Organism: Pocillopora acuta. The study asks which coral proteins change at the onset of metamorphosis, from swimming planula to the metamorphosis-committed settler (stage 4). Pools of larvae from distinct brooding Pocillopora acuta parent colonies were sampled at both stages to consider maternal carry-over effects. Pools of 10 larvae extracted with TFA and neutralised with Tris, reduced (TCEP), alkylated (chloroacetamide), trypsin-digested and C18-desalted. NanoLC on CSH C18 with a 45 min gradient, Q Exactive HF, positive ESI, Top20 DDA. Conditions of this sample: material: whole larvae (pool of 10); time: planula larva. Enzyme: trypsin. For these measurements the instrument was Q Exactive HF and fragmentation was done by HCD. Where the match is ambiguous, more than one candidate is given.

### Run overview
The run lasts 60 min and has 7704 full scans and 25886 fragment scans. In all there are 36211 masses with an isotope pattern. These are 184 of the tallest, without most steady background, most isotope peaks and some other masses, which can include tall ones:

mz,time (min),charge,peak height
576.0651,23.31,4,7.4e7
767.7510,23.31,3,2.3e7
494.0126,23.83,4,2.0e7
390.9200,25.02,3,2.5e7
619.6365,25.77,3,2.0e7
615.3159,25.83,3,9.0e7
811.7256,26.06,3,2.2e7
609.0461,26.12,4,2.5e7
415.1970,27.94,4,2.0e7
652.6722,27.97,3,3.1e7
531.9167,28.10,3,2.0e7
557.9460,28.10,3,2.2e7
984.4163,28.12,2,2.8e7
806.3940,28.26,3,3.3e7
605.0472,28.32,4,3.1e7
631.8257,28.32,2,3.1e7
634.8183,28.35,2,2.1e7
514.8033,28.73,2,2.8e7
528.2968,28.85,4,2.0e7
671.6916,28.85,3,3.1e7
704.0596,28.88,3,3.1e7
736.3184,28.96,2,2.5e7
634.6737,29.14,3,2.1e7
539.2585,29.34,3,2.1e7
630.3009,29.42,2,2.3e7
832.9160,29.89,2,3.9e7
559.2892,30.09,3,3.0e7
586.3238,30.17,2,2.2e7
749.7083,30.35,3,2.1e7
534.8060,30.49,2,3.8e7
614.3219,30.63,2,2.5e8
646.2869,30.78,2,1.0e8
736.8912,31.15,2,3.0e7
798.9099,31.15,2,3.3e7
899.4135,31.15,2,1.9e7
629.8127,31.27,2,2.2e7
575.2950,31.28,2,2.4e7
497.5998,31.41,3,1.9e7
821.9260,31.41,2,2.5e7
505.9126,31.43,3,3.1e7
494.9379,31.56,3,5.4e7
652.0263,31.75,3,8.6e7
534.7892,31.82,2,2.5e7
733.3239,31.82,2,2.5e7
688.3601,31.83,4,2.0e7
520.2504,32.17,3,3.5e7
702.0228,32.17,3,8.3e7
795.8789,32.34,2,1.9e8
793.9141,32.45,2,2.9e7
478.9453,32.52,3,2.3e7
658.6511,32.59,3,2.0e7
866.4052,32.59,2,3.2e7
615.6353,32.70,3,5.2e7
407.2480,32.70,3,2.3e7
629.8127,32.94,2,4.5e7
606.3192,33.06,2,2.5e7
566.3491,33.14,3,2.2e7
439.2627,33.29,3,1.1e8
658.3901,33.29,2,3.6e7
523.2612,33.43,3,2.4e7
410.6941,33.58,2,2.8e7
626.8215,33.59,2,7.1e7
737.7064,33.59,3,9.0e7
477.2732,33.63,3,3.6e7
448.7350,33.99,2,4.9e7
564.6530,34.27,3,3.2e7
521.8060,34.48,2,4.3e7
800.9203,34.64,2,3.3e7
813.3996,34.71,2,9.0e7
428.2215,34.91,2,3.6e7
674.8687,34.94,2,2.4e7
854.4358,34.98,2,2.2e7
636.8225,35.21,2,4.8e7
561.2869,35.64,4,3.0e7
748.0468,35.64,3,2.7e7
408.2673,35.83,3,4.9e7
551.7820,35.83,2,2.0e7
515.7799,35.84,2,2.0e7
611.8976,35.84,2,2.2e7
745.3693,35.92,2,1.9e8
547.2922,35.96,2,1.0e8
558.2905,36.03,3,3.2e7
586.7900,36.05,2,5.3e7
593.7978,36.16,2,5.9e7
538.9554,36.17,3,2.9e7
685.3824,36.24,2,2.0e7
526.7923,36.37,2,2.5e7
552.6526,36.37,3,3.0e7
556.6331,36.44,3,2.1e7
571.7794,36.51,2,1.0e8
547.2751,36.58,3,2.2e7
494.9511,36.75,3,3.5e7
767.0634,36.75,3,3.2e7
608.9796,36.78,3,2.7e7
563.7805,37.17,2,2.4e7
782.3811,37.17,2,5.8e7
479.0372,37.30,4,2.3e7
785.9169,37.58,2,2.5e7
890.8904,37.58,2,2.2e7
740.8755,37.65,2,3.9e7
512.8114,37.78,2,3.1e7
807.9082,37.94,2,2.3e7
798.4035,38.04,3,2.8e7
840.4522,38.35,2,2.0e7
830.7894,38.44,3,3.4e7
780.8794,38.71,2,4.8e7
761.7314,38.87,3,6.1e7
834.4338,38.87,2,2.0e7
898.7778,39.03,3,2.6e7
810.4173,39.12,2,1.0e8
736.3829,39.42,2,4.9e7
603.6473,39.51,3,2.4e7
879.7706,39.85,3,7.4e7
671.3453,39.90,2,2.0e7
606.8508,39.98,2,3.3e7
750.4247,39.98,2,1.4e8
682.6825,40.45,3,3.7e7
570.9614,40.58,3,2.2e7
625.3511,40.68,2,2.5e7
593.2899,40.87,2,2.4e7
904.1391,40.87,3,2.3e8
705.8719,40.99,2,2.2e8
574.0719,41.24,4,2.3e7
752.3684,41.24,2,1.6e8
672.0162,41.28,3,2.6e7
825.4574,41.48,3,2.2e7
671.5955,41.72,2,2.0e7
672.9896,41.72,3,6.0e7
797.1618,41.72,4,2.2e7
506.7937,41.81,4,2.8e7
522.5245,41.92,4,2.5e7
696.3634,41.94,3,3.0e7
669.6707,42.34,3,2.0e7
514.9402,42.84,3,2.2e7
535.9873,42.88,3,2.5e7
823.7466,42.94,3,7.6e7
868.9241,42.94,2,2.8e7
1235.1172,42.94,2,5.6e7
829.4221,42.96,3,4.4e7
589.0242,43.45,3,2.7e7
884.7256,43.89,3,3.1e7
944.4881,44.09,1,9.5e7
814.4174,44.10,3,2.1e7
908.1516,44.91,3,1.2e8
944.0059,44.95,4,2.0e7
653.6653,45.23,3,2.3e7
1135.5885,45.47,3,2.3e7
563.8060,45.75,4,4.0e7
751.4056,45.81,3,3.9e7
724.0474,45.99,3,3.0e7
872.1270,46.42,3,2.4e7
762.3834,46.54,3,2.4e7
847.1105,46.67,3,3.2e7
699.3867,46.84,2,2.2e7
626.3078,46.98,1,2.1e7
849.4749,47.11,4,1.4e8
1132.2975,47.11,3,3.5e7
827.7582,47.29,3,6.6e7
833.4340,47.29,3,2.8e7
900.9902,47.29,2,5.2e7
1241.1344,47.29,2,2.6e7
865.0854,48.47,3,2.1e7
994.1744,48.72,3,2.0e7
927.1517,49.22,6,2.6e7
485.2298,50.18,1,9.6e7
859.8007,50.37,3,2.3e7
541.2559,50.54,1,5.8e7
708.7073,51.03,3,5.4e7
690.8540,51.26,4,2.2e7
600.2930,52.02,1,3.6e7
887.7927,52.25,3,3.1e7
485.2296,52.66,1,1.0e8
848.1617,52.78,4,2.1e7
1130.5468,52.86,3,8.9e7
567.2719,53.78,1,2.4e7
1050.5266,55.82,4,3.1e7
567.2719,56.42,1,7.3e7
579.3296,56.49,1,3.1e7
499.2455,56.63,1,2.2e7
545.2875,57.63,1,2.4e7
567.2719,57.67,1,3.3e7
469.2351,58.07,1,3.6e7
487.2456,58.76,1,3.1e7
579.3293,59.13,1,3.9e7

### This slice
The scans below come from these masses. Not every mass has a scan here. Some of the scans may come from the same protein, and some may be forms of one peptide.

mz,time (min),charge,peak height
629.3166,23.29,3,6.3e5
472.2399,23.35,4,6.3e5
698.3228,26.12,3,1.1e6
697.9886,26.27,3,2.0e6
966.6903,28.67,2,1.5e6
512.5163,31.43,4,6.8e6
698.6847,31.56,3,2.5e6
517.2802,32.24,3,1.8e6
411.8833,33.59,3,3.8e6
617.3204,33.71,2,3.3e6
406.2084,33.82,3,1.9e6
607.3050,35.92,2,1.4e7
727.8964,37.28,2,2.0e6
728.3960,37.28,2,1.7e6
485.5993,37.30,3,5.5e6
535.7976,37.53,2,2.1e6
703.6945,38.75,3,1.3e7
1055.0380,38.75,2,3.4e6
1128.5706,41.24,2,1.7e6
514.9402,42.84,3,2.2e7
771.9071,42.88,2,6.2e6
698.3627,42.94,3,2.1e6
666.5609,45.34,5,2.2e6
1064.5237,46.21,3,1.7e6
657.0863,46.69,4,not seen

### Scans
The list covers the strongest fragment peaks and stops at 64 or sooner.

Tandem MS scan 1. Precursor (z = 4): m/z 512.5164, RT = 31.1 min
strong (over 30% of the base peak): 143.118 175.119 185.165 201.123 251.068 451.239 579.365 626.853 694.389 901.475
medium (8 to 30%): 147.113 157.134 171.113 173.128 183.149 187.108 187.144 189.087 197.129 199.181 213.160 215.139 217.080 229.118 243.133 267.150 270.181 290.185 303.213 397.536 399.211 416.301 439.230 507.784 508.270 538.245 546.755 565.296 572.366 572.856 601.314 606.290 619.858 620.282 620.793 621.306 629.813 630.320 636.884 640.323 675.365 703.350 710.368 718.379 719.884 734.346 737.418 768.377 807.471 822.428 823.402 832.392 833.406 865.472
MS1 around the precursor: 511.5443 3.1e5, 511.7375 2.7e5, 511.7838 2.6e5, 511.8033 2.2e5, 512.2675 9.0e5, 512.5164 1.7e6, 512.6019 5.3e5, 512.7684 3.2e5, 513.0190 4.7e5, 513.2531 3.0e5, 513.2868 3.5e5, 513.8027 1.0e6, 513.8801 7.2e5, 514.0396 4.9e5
Call: AVVIEEFEDLPEDKEKR at M+1
Probability: 99%
Not ruled out: none
Source protein: Protein kinase domain-containing protein (pdam_00019136, A0A3M6U201, Pocillopora damicornis)
Peak annotations: a2 at 143.118, b2 at 171.113, y1 at 175.119, b3 at 270.181, y2 at 303.213, y7++ at 451.239, y8++ at 507.784, y9++ at 565.296, y10-NH3++ at 621.306, y10++ at 629.813, y10++ iso1 at 630.320, y11++ at 703.350, y13++ at 832.392, y7 at 901.475

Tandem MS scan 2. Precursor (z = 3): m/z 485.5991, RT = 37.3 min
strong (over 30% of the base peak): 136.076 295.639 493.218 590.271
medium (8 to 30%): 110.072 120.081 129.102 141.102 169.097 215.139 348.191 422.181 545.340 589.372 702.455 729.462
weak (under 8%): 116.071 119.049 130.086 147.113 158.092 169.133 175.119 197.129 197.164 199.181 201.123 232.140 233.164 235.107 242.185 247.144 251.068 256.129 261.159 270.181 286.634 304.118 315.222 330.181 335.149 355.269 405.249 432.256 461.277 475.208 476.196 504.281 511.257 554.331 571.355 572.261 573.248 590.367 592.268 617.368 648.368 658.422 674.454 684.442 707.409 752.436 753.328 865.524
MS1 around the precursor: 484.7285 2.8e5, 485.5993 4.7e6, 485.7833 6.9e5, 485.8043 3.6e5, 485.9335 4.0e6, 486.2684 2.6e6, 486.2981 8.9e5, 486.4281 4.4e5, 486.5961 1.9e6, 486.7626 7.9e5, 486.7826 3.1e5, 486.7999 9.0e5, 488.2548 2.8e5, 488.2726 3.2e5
Call: LKLSFLYPASCGR
Probability: 90%
Not ruled out: none
Source protein: Thioredoxin domain-containing protein (pdam_00009060, A0A3M6T9B1, Pocillopora damicornis)
Peak annotations: immonium F at 120.081, immonium Y at 136.076, int. PA-CO at 141.102, y1-NH3 at 158.092, int. PA at 169.097, b3-H2O++ at 169.133, y1 at 175.119, int. LS at 201.123, y2 at 232.140, int. FL-CO at 233.164, int. SF at 235.107, b2 at 242.185, int. PAS at 256.129, int. FL at 261.159, y6-H2O++ at 286.634, y6++ at 295.639, int. LSF-H2O at 330.181, y3 at 335.149, int. LSF at 348.191, b3 at 355.269, y4 at 422.181, int. LSFL at 461.277, y5-H2O at 475.208, y5-NH3 at 476.196, y5 at 493.218, int. SFLY at 511.257, b5-H2O at 571.355, y6-H2O at 572.261, y6-NH3 at 573.248, b5 at 589.372, y6 at 590.271, a6 at 674.454, b6-H2O at 684.442, b6 at 702.455, y7 at 753.328, b7 at 865.524

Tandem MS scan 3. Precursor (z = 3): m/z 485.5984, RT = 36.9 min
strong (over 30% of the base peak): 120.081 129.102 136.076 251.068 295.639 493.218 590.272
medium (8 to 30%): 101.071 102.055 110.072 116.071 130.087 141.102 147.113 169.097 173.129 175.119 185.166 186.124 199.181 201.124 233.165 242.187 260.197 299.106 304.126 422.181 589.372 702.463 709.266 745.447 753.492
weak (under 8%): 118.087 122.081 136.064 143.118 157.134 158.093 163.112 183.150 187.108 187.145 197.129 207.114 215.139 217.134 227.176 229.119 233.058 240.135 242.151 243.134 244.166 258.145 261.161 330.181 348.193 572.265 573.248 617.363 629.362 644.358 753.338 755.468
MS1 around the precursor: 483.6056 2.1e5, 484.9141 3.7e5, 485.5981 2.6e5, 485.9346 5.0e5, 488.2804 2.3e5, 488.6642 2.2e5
Same precursor as scan 2 and at about the same time. The peaks in common include scan 2's b5, b6, y1, y4, y5, y6, y6++ and y7.
Call: LKLSFLYPASCGR
Probability: 90%
Not ruled out: none
Source protein: Thioredoxin domain-containing protein (pdam_00009060, A0A3M6T9B1, Pocillopora damicornis)
Peak annotations: immonium F at 120.081, immonium Y at 136.076, y1-NH3 at 158.093, y1 at 175.119, b2 at 242.187, y6++ at 295.639, int. LSF-H2O at 330.181, int. LSF at 348.193, y4 at 422.181, y5 at 493.218, y6-H2O at 572.265, y6-NH3 at 573.248, b5 at 589.372, y6 at 590.272, b6 at 702.463, y7 at 753.338

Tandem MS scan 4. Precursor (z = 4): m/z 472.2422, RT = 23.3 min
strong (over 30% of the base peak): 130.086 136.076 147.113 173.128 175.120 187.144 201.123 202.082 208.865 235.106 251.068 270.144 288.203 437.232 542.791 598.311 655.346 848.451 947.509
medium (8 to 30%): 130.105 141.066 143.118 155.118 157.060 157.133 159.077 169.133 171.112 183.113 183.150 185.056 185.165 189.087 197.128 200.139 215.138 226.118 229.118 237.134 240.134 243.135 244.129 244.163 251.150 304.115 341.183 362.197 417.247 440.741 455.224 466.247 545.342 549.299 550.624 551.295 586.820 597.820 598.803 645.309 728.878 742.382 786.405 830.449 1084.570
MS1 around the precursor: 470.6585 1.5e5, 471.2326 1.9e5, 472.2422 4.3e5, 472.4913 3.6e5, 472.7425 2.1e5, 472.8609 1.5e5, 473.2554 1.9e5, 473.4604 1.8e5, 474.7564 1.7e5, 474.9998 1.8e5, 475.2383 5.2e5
Call: SNLDFPQHVSTDKEIR
Probability: 99%
Not ruled out: none
Source protein: Peptidase M3A/M3B catalytic domain-containing protein (PMEA_00014028, A0AAU9WYL3, Pocillopora meandrina)
Peak annotations: y1 at 175.120, b2-NH3 at 185.056, b2 at 202.082, y2 at 288.203, int. STD at 304.115, y9+++ at 362.197, y3 at 417.247, y11+++ at 437.232, y9++ at 542.791, y4 at 545.342, y10-H2O++ at 597.820, y10-NH3++ at 598.311, y11++ at 655.346, y12++ at 728.878, y13++ at 786.405, y7-H2O at 830.449, y7 at 848.451, y8 at 947.509, y9 at 1084.570

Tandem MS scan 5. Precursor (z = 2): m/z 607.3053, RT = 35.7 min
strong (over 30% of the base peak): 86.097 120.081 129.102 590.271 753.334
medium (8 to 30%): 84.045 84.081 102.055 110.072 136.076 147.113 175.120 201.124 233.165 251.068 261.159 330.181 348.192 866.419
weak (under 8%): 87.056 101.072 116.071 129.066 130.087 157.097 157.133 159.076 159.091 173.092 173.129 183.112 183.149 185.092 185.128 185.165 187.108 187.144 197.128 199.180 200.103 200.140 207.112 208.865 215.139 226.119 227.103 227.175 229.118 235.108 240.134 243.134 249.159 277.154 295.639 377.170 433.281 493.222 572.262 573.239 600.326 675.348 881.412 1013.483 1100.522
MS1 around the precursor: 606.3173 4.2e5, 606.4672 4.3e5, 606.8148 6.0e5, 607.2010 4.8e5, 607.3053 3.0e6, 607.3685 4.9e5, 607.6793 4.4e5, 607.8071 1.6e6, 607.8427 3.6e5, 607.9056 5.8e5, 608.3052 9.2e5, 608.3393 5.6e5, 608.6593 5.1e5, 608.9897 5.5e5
Relative to scan 3, this peptide measures about 241.18 Da lighter. Recurring here: that scan's y1, y5, y6, y6++ and y7. Shifted by that mass: scan 3's b5 to 348.192 (b3 here).
Call: LSFLYPASCGR
Probability: 90%
Not ruled out: none
Source protein: Thioredoxin domain-containing protein (pdam_00009060, A0A3M6T9B1, Pocillopora damicornis)
Peak annotations: immonium L/I at 86.097, immonium F at 120.081, immonium Y at 136.076, int. AS at 159.076, a2 at 173.129, y1 at 175.120, b2-H2O at 183.112, b2 at 201.124, int. SF-CO at 207.112, int. FL-CO at 233.165, int. SF at 235.108, int. LY-CO at 249.159, int. FL at 261.159, int. LY at 277.154, y6++ at 295.639, b3-H2O at 330.181, b3 at 348.192, y7++ at 377.170, y5 at 493.222, y6-H2O at 572.262, y6-NH3 at 573.239, y6 at 590.271, y7 at 753.334, y8 at 866.419, y9 at 1013.483, y10 at 1100.522

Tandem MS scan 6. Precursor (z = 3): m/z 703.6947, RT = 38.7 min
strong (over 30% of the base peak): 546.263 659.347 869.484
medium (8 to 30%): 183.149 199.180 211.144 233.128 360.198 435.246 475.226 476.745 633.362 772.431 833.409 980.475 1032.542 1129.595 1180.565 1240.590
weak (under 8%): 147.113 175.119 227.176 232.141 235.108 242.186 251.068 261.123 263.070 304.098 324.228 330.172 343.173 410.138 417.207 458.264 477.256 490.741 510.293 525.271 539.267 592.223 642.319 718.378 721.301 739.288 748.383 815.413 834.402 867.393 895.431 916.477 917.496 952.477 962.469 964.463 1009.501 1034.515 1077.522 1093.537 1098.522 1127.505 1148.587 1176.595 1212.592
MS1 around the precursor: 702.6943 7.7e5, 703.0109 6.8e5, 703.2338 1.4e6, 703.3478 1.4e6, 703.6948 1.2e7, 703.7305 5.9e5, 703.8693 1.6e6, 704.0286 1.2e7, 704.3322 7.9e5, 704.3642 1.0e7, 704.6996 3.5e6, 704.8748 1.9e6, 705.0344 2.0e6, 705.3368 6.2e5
Call: IKTDLM(+15.99)DFPYPIIADQGR
Probability: 99%
Not ruled out: none
Source protein: Thioredoxin domain-containing protein (pdam_00009060, A0A3M6T9B1, Pocillopora damicornis)
Peak annotations: y1 at 175.119, int. PI-CO at 183.149, int. II-CO at 199.180, int. PI at 211.144, int. II at 227.176, y2 at 232.141, int. PY-CO at 233.128, b2 at 242.186, int. PY at 261.123, int. M(+15.99)D at 263.070, int. PII at 324.228, y3-NH3 at 343.173, y3 at 360.198, int. M(+15.99)DF at 410.138, b7++ at 417.207, y8++ at 435.246, b4 at 458.264, y4 at 475.226, b8++ at 490.741, int. PIIAD at 510.293, b9++ at 539.267, y5 at 546.263, y6-NH3 at 642.319, y6 at 659.347, b6 at 718.378, y7 at 772.431, b7 at 833.409, y8 at 869.484, b8-CH4SO at 916.477, a8 at 952.477, b8-H2O at 962.469, b8 at 980.475, y9 at 1032.542, b9 at 1077.522, y10 at 1129.595, b10-CH4SO at 1176.595, a10 at 1212.592, b10 at 1240.590

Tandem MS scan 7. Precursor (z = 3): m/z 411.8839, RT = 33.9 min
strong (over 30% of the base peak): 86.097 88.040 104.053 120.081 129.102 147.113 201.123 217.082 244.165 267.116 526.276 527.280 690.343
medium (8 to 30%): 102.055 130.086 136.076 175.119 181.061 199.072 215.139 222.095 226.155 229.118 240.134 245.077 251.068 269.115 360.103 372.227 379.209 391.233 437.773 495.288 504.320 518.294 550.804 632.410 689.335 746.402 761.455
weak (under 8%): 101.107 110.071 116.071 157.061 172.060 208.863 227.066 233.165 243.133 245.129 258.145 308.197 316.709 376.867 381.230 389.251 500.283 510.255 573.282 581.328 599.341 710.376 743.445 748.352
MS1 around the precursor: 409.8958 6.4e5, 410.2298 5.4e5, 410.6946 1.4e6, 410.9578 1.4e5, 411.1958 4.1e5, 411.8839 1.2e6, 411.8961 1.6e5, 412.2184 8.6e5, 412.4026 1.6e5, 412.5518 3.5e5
Call: DEDLEKLFPK
Probability: 99%
Not ruled out: none
Source protein: Thioredoxin domain-containing protein (pdam_00009060, A0A3M6T9B1, Pocillopora damicornis)
Peak annotations: immonium L/I at 86.097, a1 at 88.040, immonium K at 101.107, immonium E at 102.055, immonium F at 120.081, y1-H2O at 129.102, y1-NH3 at 130.086, y1 at 147.113, int. DL-CO at 201.123, int. LE-CO at 215.139, a2 at 217.082, y2-H2O at 226.155, b2-H2O at 227.066, int. DL at 229.118, int. EK-H2O at 240.134, int. LE at 243.133, y2 at 244.165, b2 at 245.077, int. FP at 245.129, int. EK at 258.145, y5-NH3++ at 308.197, y5++ at 316.709, b3 at 360.103, y6-H2O++ at 372.227, y6++ at 381.230, y3 at 391.233, y7++ at 437.773, y8++ at 495.288, y4 at 504.320, int. EKLF at 518.294, y9-H2O++ at 550.804, y5 at 632.410, y6-H2O at 743.445, y6 at 761.455

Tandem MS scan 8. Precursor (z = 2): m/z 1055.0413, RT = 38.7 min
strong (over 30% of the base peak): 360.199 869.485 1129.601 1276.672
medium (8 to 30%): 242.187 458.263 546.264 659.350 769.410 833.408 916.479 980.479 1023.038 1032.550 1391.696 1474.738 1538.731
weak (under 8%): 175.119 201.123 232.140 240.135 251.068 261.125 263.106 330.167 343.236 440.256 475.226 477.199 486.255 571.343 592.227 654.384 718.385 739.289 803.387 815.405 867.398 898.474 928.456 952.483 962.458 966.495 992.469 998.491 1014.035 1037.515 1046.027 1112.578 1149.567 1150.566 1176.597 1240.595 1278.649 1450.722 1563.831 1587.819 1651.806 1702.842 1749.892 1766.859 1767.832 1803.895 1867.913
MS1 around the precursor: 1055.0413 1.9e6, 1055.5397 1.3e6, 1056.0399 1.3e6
Same neutral mass as scan 6, in a different charge state and at about the same time. Shared peaks include that scan's y2, y3, y4, y5, y6, y8, y9 and y10.
Call: IKTDLM(+15.99)DFPYPIIADQGR
Probability: 99%
Not ruled out: none
Source protein: Thioredoxin domain-containing protein (pdam_00009060, A0A3M6T9B1, Pocillopora damicornis)
Peak annotations: y1 at 175.119, y2 at 232.140, b2 at 242.187, int. LM(+15.99) at 261.125, int. TDL at 330.167, b3 at 343.236, y3 at 360.199, b4-H2O at 440.256, b4 at 458.263, y4 at 475.226, int. TDLM(+15.99) at 477.199, y5 at 546.264, b5 at 571.343, b6-CH4SO at 654.384, y6 at 659.350, b6 at 718.385, b7-CH4SO at 769.410, b7-H2O at 815.405, b7 at 833.408, y8 at 869.485, b8-CH4SO at 916.479, a8 at 952.483, b8-H2O at 962.458, y17-CH4SO++ at 966.495, b8 at 980.479, y17++ at 998.491, p-CH4SO++ at 1023.038, y9 at 1032.550, p-H2O++ at 1046.027, y10-NH3 at 1112.578, y10 at 1129.601, b10-CH4SO at 1176.597, b10 at 1240.595, y11 at 1276.672, y12 at 1391.696, b12 at 1450.722, y13-CH4SO at 1474.738, y13 at 1538.731, b13 at 1563.831, y14-CH4SO at 1587.819, y14 at 1651.806, y15-CH4SO at 1702.842, b15 at 1749.892, y15 at 1766.859, y16-CH4SO at 1803.895

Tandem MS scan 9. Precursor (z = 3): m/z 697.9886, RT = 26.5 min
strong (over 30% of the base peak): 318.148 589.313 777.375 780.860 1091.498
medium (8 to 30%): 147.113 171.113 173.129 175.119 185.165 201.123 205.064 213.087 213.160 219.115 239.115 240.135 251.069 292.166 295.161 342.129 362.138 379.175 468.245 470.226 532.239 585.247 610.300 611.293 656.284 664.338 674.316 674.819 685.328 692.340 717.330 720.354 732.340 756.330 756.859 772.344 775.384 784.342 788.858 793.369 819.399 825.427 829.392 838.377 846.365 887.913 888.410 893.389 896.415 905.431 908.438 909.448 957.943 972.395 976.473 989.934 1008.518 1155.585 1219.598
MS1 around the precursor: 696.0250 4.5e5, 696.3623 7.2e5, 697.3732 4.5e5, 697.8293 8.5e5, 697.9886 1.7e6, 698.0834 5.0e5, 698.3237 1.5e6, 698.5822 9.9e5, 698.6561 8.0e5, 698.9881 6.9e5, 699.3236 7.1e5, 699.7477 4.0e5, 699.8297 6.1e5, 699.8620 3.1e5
Call: LGM[+15.9949]VDPDEKDAQGMPLTCR
Probability: 90%
Not ruled out: none
Source protein: Thioredoxin domain-containing protein (pdam_00009060, A0A3M6T9B1, Pocillopora damicornis)
Peak annotations: b2 at 171.113, y1 at 175.119, int. GM[+15.9949] at 205.064, int. DP at 213.087, y5++ at 295.161, b3 at 318.148, int. PDE at 342.129, int. M[+15.9949]VD at 362.138, y3 at 379.175, b5-CH4SO at 468.245, int. PDEK at 470.226, b5 at 532.239, int. PDEKD at 585.247, y5 at 589.313, y11++ at 610.300, b6-H2O at 611.293, int. PDEKDA at 656.284, y12++ at 674.819, y6 at 720.354, y13++ at 732.340, y14-NH3++ at 772.344, y7 at 777.375, y14++ at 780.860, y15++ at 838.377, y16++ at 887.913, y8-NH3 at 888.410, y8 at 905.431, y18-CH4SO++ at 957.943, y9 at 976.473, y18++ at 989.934, y10 at 1091.498, y11 at 1219.598

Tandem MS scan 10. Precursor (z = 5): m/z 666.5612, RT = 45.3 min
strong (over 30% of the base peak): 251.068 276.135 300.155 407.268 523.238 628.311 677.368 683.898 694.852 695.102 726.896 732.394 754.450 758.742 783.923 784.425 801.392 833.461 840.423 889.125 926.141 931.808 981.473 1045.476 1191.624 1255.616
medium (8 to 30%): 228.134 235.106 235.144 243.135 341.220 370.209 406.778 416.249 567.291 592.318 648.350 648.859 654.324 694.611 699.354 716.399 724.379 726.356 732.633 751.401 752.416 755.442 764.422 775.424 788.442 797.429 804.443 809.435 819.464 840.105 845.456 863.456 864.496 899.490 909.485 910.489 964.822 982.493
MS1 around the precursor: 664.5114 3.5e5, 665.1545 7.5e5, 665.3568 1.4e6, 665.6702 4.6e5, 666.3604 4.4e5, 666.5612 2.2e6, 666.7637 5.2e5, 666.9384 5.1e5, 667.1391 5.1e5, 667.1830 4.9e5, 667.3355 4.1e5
Call: KYQHKVDVGQIGVNVPIPVPLPM(+15.99)FSFTGSR at M+2
Probability: 85%
Not ruled out: none
Source protein: methylmalonate-semialdehyde dehydrogenase (CoA acylating) (pdam_00018620, A0A3M6UJS4, Pocillopora damicornis)
Peak annotations: int. GVNV at 370.209, int. VPIP at 407.268, y9++ at 523.238, y5 at 567.291, b10++ at 592.318, y11++ at 628.311, b11++ at 648.859, y6 at 654.324, b12++ at 677.368, b13++ at 726.896, b14-NH3++ at 775.424, b14++ at 783.923, b14++ iso1 at 784.425, y7 at 801.392, b15++ at 833.461, b7 at 899.490, y9 at 1045.476, y11-CH4SO at 1191.624, y11 at 1255.616

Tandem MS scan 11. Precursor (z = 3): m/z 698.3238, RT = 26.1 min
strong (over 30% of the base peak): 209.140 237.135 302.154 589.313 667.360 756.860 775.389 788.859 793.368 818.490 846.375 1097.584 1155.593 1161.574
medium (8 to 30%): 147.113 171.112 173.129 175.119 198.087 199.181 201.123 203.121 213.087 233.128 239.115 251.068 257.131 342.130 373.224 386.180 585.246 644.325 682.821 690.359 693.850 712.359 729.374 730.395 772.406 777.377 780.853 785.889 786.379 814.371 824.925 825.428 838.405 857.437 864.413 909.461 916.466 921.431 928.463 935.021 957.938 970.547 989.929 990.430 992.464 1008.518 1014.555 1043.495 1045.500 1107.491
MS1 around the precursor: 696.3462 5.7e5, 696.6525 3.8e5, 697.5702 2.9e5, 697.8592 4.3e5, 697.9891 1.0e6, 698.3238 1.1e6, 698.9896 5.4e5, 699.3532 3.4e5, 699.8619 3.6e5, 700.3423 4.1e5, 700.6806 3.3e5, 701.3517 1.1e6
Call: LGMVDPDEKDAQGM[+15.9949]PLTCR at M+1
Probability: 90%
Not ruled out: none
Source protein: Thioredoxin domain-containing protein (pdam_00009060, A0A3M6T9B1, Pocillopora damicornis)
Peak annotations: b2 at 171.112, y1 at 175.119, b3 at 302.154, int. PDE at 342.130, y5 at 589.313, y12++ at 682.821, y7-CH4SO at 729.374, y14-CH4SO++ at 756.860, y14++ at 788.859, y7 at 793.368, y15-CH4SO++ at 814.371, y15++ at 846.375, y8 at 921.431, y9-CH4SO at 928.463, y18-CH4SO++ at 957.938, y18++ at 989.929, y18++ iso1 at 990.430, y9 at 992.464, y10-CH4SO at 1043.495, y10 at 1107.491

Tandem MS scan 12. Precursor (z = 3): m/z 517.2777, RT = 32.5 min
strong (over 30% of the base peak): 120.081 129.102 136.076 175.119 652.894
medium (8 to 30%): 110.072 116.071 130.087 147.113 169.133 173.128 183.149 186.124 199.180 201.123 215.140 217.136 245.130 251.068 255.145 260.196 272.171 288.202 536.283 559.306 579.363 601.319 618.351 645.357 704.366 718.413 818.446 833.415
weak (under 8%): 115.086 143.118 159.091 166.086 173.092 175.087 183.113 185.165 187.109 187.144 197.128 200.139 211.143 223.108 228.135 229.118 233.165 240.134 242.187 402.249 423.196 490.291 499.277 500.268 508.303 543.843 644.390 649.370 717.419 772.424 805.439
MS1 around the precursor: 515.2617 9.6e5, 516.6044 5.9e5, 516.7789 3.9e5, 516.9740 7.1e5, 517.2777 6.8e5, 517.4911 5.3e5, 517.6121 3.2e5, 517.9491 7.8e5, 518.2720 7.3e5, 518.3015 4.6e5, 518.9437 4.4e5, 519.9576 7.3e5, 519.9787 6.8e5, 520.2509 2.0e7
Call: DGLHLPAEVQTEIK
Probability: 99%
Not ruled out: none
Source protein: Peptidase M3A/M3B catalytic domain-containing protein (PMEA_00014028, A0AAU9WYL3, Pocillopora meandrina)
Peak annotations: immonium H at 110.072, y1-H2O at 129.102, y1-NH3 at 130.087, y1 at 147.113, y2-H2O at 242.187, y2 at 260.196, b4 at 423.196, y4 at 490.291, b5 at 536.283, y5-NH3 at 601.319, y5 at 618.351, b7 at 704.366, y6 at 717.419, b8 at 833.415

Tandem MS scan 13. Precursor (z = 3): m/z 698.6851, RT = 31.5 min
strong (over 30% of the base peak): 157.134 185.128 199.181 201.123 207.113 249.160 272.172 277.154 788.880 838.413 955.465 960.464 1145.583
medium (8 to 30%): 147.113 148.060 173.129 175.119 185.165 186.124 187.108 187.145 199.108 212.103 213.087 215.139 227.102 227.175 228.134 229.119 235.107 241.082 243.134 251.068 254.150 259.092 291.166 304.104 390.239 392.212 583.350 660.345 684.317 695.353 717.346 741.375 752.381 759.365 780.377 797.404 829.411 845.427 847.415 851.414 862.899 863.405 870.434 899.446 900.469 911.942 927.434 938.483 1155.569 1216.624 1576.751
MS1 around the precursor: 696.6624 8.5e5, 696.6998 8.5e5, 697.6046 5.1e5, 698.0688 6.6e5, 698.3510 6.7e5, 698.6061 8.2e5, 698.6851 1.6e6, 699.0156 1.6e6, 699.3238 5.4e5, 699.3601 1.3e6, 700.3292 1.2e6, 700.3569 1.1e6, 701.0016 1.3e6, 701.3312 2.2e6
Call: AISFVGSDTAGKYIYETGSK
Probability: 99%
Not ruled out: none
Source protein: methylmalonate-semialdehyde dehydrogenase (CoA acylating) (pdam_00018620, A0A3M6UJS4, Pocillopora damicornis)
Peak annotations: y1 at 147.113, a2 at 157.134, int. IS-CO at 173.129, b2 at 185.128, int. GK at 186.124, int. IS at 201.123, int. SF-CO at 207.113, int. SF at 235.107, int. YI-CO at 249.160, b3-H2O at 254.150, int. YI at 277.154, y3 at 291.166, y4 at 392.212, y6 at 684.317, b8-H2O at 759.365, y7-NH3 at 780.377, y15++ at 788.880, y7 at 797.404, y16-H2O++ at 829.411, y16++ at 838.413, y17++ at 911.942, y18++ at 955.465, y8 at 960.464, y10 at 1145.583, y11 at 1216.624, y15 at 1576.751

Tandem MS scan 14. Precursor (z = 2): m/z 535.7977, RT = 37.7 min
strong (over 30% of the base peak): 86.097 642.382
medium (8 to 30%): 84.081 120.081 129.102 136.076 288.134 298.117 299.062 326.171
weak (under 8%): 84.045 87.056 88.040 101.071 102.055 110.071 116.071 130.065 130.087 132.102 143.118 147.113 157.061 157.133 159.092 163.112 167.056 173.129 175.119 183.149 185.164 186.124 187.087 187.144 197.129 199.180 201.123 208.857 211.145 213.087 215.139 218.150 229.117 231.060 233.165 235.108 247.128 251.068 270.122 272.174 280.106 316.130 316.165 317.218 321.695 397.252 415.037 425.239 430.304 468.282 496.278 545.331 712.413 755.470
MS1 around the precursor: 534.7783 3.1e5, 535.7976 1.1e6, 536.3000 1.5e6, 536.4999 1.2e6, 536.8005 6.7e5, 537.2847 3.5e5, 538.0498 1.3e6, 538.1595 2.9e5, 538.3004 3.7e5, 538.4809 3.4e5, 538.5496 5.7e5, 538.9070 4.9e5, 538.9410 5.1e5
Call: EWIPDLVAK
Probability: 99%
Not ruled out: none
Source protein: methylmalonate-semialdehyde dehydrogenase (CoA acylating) (pdam_00018620, A0A3M6UJS4, Pocillopora damicornis)
Peak annotations: immonium E-H2O at 84.045, immonium K-NH3 at 84.081, immonium L/I at 86.097, immonium D at 88.040, a1 at 102.055, y1-H2O at 129.102, y1-NH3 at 130.087, y1 at 147.113, immonium W at 159.092, int. IP-CO at 183.149, y2-NH3 at 201.123, int. IP at 211.145, int. PD at 213.087, y2 at 218.150, int. DL at 229.117, a2 at 288.134, b2-H2O at 298.117, b2 at 316.130, y3 at 317.218, y6++ at 321.695, int. IPD at 326.171, int. PDLV at 425.239, y4 at 430.304, int. PDLVA at 496.278, y5 at 545.331, y6 at 642.382, y7 at 755.470

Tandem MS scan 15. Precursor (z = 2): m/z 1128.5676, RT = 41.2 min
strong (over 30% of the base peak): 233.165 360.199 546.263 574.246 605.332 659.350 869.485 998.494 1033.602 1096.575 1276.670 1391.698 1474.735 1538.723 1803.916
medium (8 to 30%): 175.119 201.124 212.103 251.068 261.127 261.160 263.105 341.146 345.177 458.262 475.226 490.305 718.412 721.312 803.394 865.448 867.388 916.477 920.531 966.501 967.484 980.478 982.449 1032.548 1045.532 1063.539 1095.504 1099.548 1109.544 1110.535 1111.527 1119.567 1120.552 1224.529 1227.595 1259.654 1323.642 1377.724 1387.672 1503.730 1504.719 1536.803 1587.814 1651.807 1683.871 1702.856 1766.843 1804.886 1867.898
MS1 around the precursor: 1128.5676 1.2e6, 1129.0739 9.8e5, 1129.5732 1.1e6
Compared with scan 8, the neutral mass is about 147.05 Da heavier. The peaks in common include scan 8's y8, y9, y11, y12, y13, y14, y15 and y17++. Shifted by that mass: that scan's b5 to 718.412 (b6 here), b6 to 865.448 (b7 here), b7 to 980.478 (b8 here), b10 to 1387.672 (b11 here).
Call: FIKTDLM(+15.99)DFPYPIIADQGR
Probability: 99%
Not ruled out: none
Source protein: Thioredoxin domain-containing protein (pdam_00009060, A0A3M6T9B1, Pocillopora damicornis)
Peak annotations: y1 at 175.119, a2 at 233.165, int. LM(+15.99) at 261.127, b2 at 261.160, int. DF at 263.105, int. KTD at 345.177, y3 at 360.199, int. IKTD at 458.262, y4 at 475.226, b4 at 490.305, y5 at 546.263, b5 at 605.332, y6 at 659.350, b6 at 718.412, b7 at 865.448, y8 at 869.485, b8-CH4SO at 916.477, y17-CH4SO++ at 966.501, b8 at 980.478, y17++ at 998.494, y9 at 1032.548, p-CH4SO++ at 1096.575, b9-H2O at 1109.544, p-H2O++ at 1119.567, y11-NH3 at 1259.654, y11 at 1276.670, b11 at 1387.672, y12 at 1391.698, y13-CH4SO at 1474.735, y13 at 1538.723, y14-CH4SO at 1587.814, y14 at 1651.807, y15-CH4SO at 1702.856, y15 at 1766.843, y16 at 1867.898

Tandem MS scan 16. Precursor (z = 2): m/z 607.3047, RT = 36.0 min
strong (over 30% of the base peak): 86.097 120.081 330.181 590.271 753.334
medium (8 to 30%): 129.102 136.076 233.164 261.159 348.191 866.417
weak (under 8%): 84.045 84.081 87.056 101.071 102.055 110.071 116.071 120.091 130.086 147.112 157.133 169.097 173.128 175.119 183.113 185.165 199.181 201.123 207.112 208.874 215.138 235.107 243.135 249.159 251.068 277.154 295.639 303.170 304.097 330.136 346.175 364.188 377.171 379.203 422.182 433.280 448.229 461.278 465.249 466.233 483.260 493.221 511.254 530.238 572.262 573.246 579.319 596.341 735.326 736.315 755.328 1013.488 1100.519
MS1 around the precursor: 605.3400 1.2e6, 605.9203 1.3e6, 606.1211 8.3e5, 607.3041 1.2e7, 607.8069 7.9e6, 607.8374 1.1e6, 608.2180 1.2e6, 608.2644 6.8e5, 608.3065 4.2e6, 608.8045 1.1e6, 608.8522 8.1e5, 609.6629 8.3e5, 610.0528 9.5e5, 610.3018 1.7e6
Same precursor as scan 5 and at about the same time. Shared peaks include scan 5's y5, y6, y6++, y7, y7++, y8, y9 and y10.
Call: LSFLYPASCGR
Probability: 90%
Not ruled out: none
Source protein: Thioredoxin domain-containing protein (pdam_00009060, A0A3M6T9B1, Pocillopora damicornis)
Peak annotations: immonium L/I at 86.097, immonium F at 120.081, immonium Y at 136.076, int. PA at 169.097, a2 at 173.128, y1 at 175.119, b2-H2O at 183.113, b2 at 201.123, int. SF-CO at 207.112, int. FL-CO at 233.164, int. SF at 235.107, int. LY-CO at 249.159, int. FL at 261.159, int. LY at 277.154, y6++ at 295.639, b3-H2O at 330.181, b3 at 348.191, y7++ at 377.171, y4 at 422.182, a4 at 433.280, b4 at 461.278, y5 at 493.221, int. SFLY at 511.254, y6-H2O at 572.262, y6-NH3 at 573.246, y6 at 590.271, y7-H2O at 735.326, y7 at 753.334, y8 at 866.417, y9 at 1013.488, y10 at 1100.519

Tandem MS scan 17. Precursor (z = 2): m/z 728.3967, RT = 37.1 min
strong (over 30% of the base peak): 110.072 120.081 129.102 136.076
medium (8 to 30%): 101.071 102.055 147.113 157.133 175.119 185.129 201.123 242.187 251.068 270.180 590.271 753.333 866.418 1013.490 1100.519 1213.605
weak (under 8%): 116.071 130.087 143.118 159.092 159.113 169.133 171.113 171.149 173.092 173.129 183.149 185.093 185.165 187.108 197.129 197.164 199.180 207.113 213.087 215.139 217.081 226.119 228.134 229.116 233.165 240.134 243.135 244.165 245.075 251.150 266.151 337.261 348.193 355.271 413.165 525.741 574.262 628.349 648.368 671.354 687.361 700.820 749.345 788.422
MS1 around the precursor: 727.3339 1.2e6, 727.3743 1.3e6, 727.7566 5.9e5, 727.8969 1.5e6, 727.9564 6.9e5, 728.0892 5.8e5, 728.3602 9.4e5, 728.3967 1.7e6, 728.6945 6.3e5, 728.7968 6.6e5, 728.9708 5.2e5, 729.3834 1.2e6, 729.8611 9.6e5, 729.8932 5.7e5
Call: LKLSFLYPASCGR at M+1
Probability: 90%
Not ruled out: none
Source protein: Thioredoxin domain-containing protein (pdam_00009060, A0A3M6T9B1, Pocillopora damicornis)
Peak annotations: immonium F at 120.081, immonium Y at 136.076, y1 at 175.119, b2 at 242.187, b3-H2O at 337.261, int. LSF at 348.193, b3 at 355.271, y6 at 590.271, y12++ at 671.354, y7 at 753.333, y8 at 866.418, y9 at 1013.490, y10 at 1100.519, y11 at 1213.605

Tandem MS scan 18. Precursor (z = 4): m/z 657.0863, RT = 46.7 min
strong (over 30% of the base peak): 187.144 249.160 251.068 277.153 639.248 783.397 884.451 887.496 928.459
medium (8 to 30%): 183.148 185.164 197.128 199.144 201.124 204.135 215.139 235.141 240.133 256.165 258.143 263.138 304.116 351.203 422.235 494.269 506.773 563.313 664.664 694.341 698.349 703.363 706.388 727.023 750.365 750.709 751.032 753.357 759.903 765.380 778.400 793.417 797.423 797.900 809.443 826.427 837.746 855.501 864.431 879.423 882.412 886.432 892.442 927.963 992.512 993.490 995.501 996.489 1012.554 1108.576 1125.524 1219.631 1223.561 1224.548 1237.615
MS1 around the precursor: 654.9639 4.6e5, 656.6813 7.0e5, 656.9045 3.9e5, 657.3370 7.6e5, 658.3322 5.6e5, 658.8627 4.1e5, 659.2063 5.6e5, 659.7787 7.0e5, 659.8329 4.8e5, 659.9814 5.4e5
Call: IYVASVHADLAEDDIKSVFEAFGK at M+1
Probability: 99%
Not ruled out: none
Source protein: RRM domain-containing protein (pdam_00002155, A0A3M6U164, Pocillopora damicornis)
Peak annotations: y2 at 204.135, int. VAS-H2O at 240.133, a2 at 249.160, int. VAS at 258.143, b2 at 277.153, y3 at 351.203, y4 at 422.235, y9++ at 506.773, y10++ at 563.313, y18+++ at 664.664, y6 at 698.349, b14++ at 750.365, y14++ at 778.400, y22+++ at 783.397, y7 at 797.423, b15-H2O++ at 797.900, y15-NH3++ at 826.427, y23+++ at 837.746, y8 at 884.451, y16++ at 892.442, y17++ at 927.963, y17++ iso1 at 928.459, y9-NH3 at 995.501, y18++ at 996.489, y9 at 1012.554

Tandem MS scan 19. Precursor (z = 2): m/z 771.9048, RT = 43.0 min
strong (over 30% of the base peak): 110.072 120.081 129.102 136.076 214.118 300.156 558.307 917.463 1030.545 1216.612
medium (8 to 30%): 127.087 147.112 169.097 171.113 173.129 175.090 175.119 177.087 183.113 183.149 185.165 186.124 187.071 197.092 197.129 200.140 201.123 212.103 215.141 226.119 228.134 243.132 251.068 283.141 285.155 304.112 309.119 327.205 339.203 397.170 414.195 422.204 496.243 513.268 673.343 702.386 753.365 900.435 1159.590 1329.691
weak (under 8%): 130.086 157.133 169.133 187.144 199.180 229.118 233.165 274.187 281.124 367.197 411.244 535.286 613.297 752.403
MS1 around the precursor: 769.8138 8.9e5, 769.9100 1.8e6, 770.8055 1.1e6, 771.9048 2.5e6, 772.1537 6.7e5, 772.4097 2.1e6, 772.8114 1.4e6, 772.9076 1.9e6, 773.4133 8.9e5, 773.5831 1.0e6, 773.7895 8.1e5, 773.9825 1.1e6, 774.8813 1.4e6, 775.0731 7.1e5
Call: VNLGEIFPDFHVR
Probability: 99%
Not ruled out: none
Source protein: Thioredoxin domain-containing protein (pdam_00009060, A0A3M6T9B1, Pocillopora damicornis)
Peak annotations: immonium H at 110.072, immonium F at 120.081, int. LG at 171.113, y1 at 175.119, a2 at 186.124, int. GE at 187.071, b2-NH3 at 197.092, int. NL-CO at 200.140, b2 at 214.118, int. EI-CO at 215.141, int. NL at 228.134, int. EI at 243.132, y2 at 274.187, int. NLG at 285.155, int. LGE at 300.156, b3 at 327.205, b4-NH3 at 367.197, y3 at 411.244, int. NLGE at 414.195, b5-NH3 at 496.243, b5 at 513.268, y5 at 673.343, y6-NH3 at 753.365, y7-NH3 at 900.435, y7 at 917.463, y8 at 1030.545, y9 at 1159.590, y10 at 1216.612, y11 at 1329.691

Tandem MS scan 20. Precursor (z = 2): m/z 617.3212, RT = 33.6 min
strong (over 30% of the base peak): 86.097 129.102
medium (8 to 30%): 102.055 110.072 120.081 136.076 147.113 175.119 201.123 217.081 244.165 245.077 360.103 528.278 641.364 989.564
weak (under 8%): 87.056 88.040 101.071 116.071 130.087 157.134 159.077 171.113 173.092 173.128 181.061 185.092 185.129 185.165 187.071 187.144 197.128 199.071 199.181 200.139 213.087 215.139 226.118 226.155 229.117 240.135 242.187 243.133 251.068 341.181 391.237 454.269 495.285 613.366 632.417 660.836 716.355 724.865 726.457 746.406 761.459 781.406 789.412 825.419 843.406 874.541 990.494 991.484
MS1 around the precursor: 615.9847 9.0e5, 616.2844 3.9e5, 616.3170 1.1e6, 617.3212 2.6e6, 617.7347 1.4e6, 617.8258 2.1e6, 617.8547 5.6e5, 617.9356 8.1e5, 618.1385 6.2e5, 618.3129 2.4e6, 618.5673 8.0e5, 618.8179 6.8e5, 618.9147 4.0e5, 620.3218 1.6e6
The same neutral mass as scan 7, in a different charge state and at about the same time. The peaks in common include that scan's b2, b3, y1, y2, y3, y5, y6 and y8++.
Call: DEDLEKLFPK
Probability: 99%
Not ruled out: none
Source protein: Thioredoxin domain-containing protein (pdam_00009060, A0A3M6T9B1, Pocillopora damicornis)
Peak annotations: immonium L/I at 86.097, a1 at 88.040, immonium E at 102.055, immonium F at 120.081, y1-H2O at 129.102, y1-NH3 at 130.087, y1 at 147.113, int. DL-CO at 201.123, int. LE-CO at 215.139, a2 at 217.081, y2-H2O at 226.155, int. DL at 229.117, int. KL at 242.187, int. LE at 243.133, y2 at 244.165, b2 at 245.077, b3 at 360.103, y3 at 391.237, y8++ at 495.285, y5 at 632.417, y6 at 761.459, b7 at 843.406, y7 at 874.541, y8 at 989.564

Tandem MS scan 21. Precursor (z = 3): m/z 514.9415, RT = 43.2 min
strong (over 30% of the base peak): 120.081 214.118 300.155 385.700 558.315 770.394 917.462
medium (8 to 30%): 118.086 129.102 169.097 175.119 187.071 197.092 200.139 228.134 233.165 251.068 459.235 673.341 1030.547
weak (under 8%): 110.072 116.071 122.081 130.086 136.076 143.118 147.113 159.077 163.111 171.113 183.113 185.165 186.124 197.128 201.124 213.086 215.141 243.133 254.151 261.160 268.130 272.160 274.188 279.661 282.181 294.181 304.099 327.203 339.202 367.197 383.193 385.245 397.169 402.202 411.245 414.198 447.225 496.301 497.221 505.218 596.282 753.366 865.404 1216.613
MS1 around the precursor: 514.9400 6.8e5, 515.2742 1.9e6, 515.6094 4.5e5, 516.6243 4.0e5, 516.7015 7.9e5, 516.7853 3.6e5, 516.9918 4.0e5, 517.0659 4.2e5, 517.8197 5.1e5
Same neutral mass as scan 19, at another charge and at about the same time. Recurring here: that scan's b3, y1, y2, y3, y5, y7, y8 and y10.
Call: VNLGEIFPDFHVR
Probability: 99%
Not ruled out: none
Source protein: Thioredoxin domain-containing protein (pdam_00009060, A0A3M6T9B1, Pocillopora damicornis)
Peak annotations: immonium H at 110.072, immonium F at 120.081, int. LG-CO at 143.118, int. GE-CO at 159.077, int. LG at 171.113, y1 at 175.119, a2 at 186.124, int. GE at 187.071, b2-NH3 at 197.092, int. NL-CO at 200.139, int. PD at 213.086, b2 at 214.118, int. EI-CO at 215.141, int. NL at 228.134, int. IF-CO at 233.165, int. EI at 243.133, int. IF at 261.160, y2 at 274.188, y4++ at 279.661, int. LGE at 300.155, b3 at 327.203, b4-NH3 at 367.197, y6++ at 385.700, y3 at 411.245, int. NLGE at 414.198, int. GEIF at 447.225, y7++ at 459.235, y4 at 558.315, int. PDFHV at 596.282, y5 at 673.341, y6-NH3 at 753.366, y6 at 770.394, y7 at 917.462, y8 at 1030.547, y10 at 1216.613

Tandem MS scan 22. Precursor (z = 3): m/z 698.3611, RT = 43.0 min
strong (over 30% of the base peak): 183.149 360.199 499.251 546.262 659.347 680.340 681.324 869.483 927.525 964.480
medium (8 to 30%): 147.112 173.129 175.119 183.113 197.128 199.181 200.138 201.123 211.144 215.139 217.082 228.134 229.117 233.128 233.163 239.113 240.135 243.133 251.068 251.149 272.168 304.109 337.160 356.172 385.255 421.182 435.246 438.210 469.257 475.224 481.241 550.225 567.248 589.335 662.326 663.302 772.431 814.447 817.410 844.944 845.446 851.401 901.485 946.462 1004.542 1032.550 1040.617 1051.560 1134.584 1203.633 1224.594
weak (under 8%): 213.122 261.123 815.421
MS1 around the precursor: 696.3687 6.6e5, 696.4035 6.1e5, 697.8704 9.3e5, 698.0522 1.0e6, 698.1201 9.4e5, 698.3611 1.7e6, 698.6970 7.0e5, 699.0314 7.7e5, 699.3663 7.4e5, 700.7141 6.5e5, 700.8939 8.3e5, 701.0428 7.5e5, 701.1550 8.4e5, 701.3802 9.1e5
Compared with scan 6, this peptide measures about 16.00 Da lighter. Shared peaks include scan 6's y3, y4, y5, y6, y7, y8, y8++ and y9. Moved by the same mass: scan 6's b7 to 817.410, b8 to 964.480, b10 to 1224.594.
Call: IKTDLMDFPYPIIADQGR
Probability: 98%
Not ruled out: none
Source protein: Thioredoxin domain-containing protein (pdam_00009060, A0A3M6T9B1, Pocillopora damicornis)
Peak annotations: y1 at 175.119, y3 at 360.199, y8++ at 435.246, y4 at 475.224, y5 at 546.262, y6 at 659.347, y7 at 772.431, b7 at 817.410, y8 at 869.483, b8-H2O at 946.462, b8 at 964.480, y9 at 1032.550, b10 at 1224.594

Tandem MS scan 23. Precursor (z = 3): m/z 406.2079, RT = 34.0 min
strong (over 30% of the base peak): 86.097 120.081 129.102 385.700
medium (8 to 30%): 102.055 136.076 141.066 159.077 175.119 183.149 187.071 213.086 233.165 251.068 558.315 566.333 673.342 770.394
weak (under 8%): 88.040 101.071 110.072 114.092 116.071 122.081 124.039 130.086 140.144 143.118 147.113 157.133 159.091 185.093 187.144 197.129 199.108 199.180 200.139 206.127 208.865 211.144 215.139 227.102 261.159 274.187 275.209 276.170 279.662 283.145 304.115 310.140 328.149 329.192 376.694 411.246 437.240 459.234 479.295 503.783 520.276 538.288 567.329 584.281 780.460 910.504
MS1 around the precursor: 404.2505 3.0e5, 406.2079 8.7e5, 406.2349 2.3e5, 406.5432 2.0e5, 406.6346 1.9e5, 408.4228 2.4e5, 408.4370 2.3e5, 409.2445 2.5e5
Against scan 19, the neutral mass is about 326.19 Da lighter. The peaks in common include that scan's y1, y2, y3 and y5. Moved by the same mass: that scan's b5 to 187.071 (b2 here).
Call: GEIFPDFHVR
Probability: 99%
Not ruled out: none
Source protein: Thioredoxin domain-containing protein (pdam_00009060, A0A3M6T9B1, Pocillopora damicornis)
Peak annotations: immonium L/I at 86.097, immonium D at 88.040, immonium E at 102.055, immonium H at 110.072, immonium F at 120.081, a2 at 159.077, y1 at 175.119, int. PD-CO at 185.093, b2 at 187.071, y3++ at 206.127, int. PD at 213.086, int. IF-CO at 233.165, int. IF at 261.159, y2 at 274.187, y4++ at 279.662, y6-H2O++ at 376.694, y6++ at 385.700, y3 at 411.246, y7++ at 459.234, y4 at 558.315, y5 at 673.342, y6 at 770.394

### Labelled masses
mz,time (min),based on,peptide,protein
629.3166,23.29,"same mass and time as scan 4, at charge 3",SNLDFPQHVSTDKEIR,Peptidase M3A/M3B catalytic domain-containing protein (A0AAU9WYL3)
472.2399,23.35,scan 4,SNLDFPQHVSTDKEIR,Peptidase M3A/M3B catalytic domain-containing protein (A0AAU9WYL3)
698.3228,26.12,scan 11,LGMVDPDEKDAQGM[+15.9949]PLTCR at M+1,Thioredoxin domain-containing protein (A0A3M6T9B1)
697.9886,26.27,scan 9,LGM[+15.9949]VDPDEKDAQGMPLTCR,Thioredoxin domain-containing protein (A0A3M6T9B1)
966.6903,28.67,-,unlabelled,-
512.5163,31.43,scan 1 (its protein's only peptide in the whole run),AVVIEEFEDLPEDKEKR at M+1,Protein kinase domain-containing protein (A0A3M6U201) (rests on one peptide)
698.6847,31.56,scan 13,AISFVGSDTAGKYIYETGSK,methylmalonate-semialdehyde dehydrogenase (CoA acylating) (A0A3M6UJS4)
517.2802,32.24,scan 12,DGLHLPAEVQTEIK,Peptidase M3A/M3B catalytic domain-containing protein (A0AAU9WYL3)
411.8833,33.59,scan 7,DEDLEKLFPK,Thioredoxin domain-containing protein (A0A3M6T9B1)
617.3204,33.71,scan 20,DEDLEKLFPK,Thioredoxin domain-containing protein (A0A3M6T9B1)
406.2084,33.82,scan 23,GEIFPDFHVR,Thioredoxin domain-containing protein (A0A3M6T9B1)
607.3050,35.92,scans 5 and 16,LSFLYPASCGR,Thioredoxin domain-containing protein (A0A3M6T9B1)
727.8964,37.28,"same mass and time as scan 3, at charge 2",LKLSFLYPASCGR,Thioredoxin domain-containing protein (A0A3M6T9B1)
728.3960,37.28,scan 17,LKLSFLYPASCGR at M+1,Thioredoxin domain-containing protein (A0A3M6T9B1)
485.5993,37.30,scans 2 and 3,LKLSFLYPASCGR,Thioredoxin domain-containing protein (A0A3M6T9B1)
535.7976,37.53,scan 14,EWIPDLVAK,methylmalonate-semialdehyde dehydrogenase (CoA acylating) (A0A3M6UJS4)
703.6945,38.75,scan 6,IKTDLM(+15.99)DFPYPIIADQGR,Thioredoxin domain-containing protein (A0A3M6T9B1)
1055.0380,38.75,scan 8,IKTDLM(+15.99)DFPYPIIADQGR,Thioredoxin domain-containing protein (A0A3M6T9B1)
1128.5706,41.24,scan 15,FIKTDLM(+15.99)DFPYPIIADQGR,Thioredoxin domain-containing protein (A0A3M6T9B1)
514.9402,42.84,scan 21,VNLGEIFPDFHVR,Thioredoxin domain-containing protein (A0A3M6T9B1)
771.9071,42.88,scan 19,VNLGEIFPDFHVR,Thioredoxin domain-containing protein (A0A3M6T9B1)
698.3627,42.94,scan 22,IKTDLMDFPYPIIADQGR,Thioredoxin domain-containing protein (A0A3M6T9B1)
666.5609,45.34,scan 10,KYQHKVDVGQIGVNVPIPVPLPM(+15.99)FSFTGSR at M+2,methylmalonate-semialdehyde dehydrogenase (CoA acylating) (A0A3M6UJS4)
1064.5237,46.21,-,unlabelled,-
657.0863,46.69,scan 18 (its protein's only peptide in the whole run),IYVASVHADLAEDDIKSVFEAFGK at M+1,RRM domain-containing protein (A0A3M6U164) (rests on one peptide)

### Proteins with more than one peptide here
- Scans 2, 3, 5, 6, 7, 8, 9, 11, 15, 16, 17, 19, 20, 21, 22 and 23: 8 peptides of Thioredoxin domain-containing protein (pdam_00009060, A0A3M6T9B1, Pocillopora damicornis). These scans cover residues 2-14, 86-104, 110-128, 141-153 and 193-202 of its 225 residues.
- Scans 4 and 12: 2 peptides of Peptidase M3A/M3B catalytic domain-containing protein (PMEA_00014028, A0AAU9WYL3, Pocillopora meandrina). These scans cover residues 61-76 and 132-145 of its 659 residues.
- Scans 10, 13 and 14: 3 peptides of methylmalonate-semialdehyde dehydrogenase (CoA acylating) (pdam_00018620, A0A3M6UJS4, Pocillopora damicornis). These scans cover residues 251-270, 326-334 and 454-483 of its 529 residues.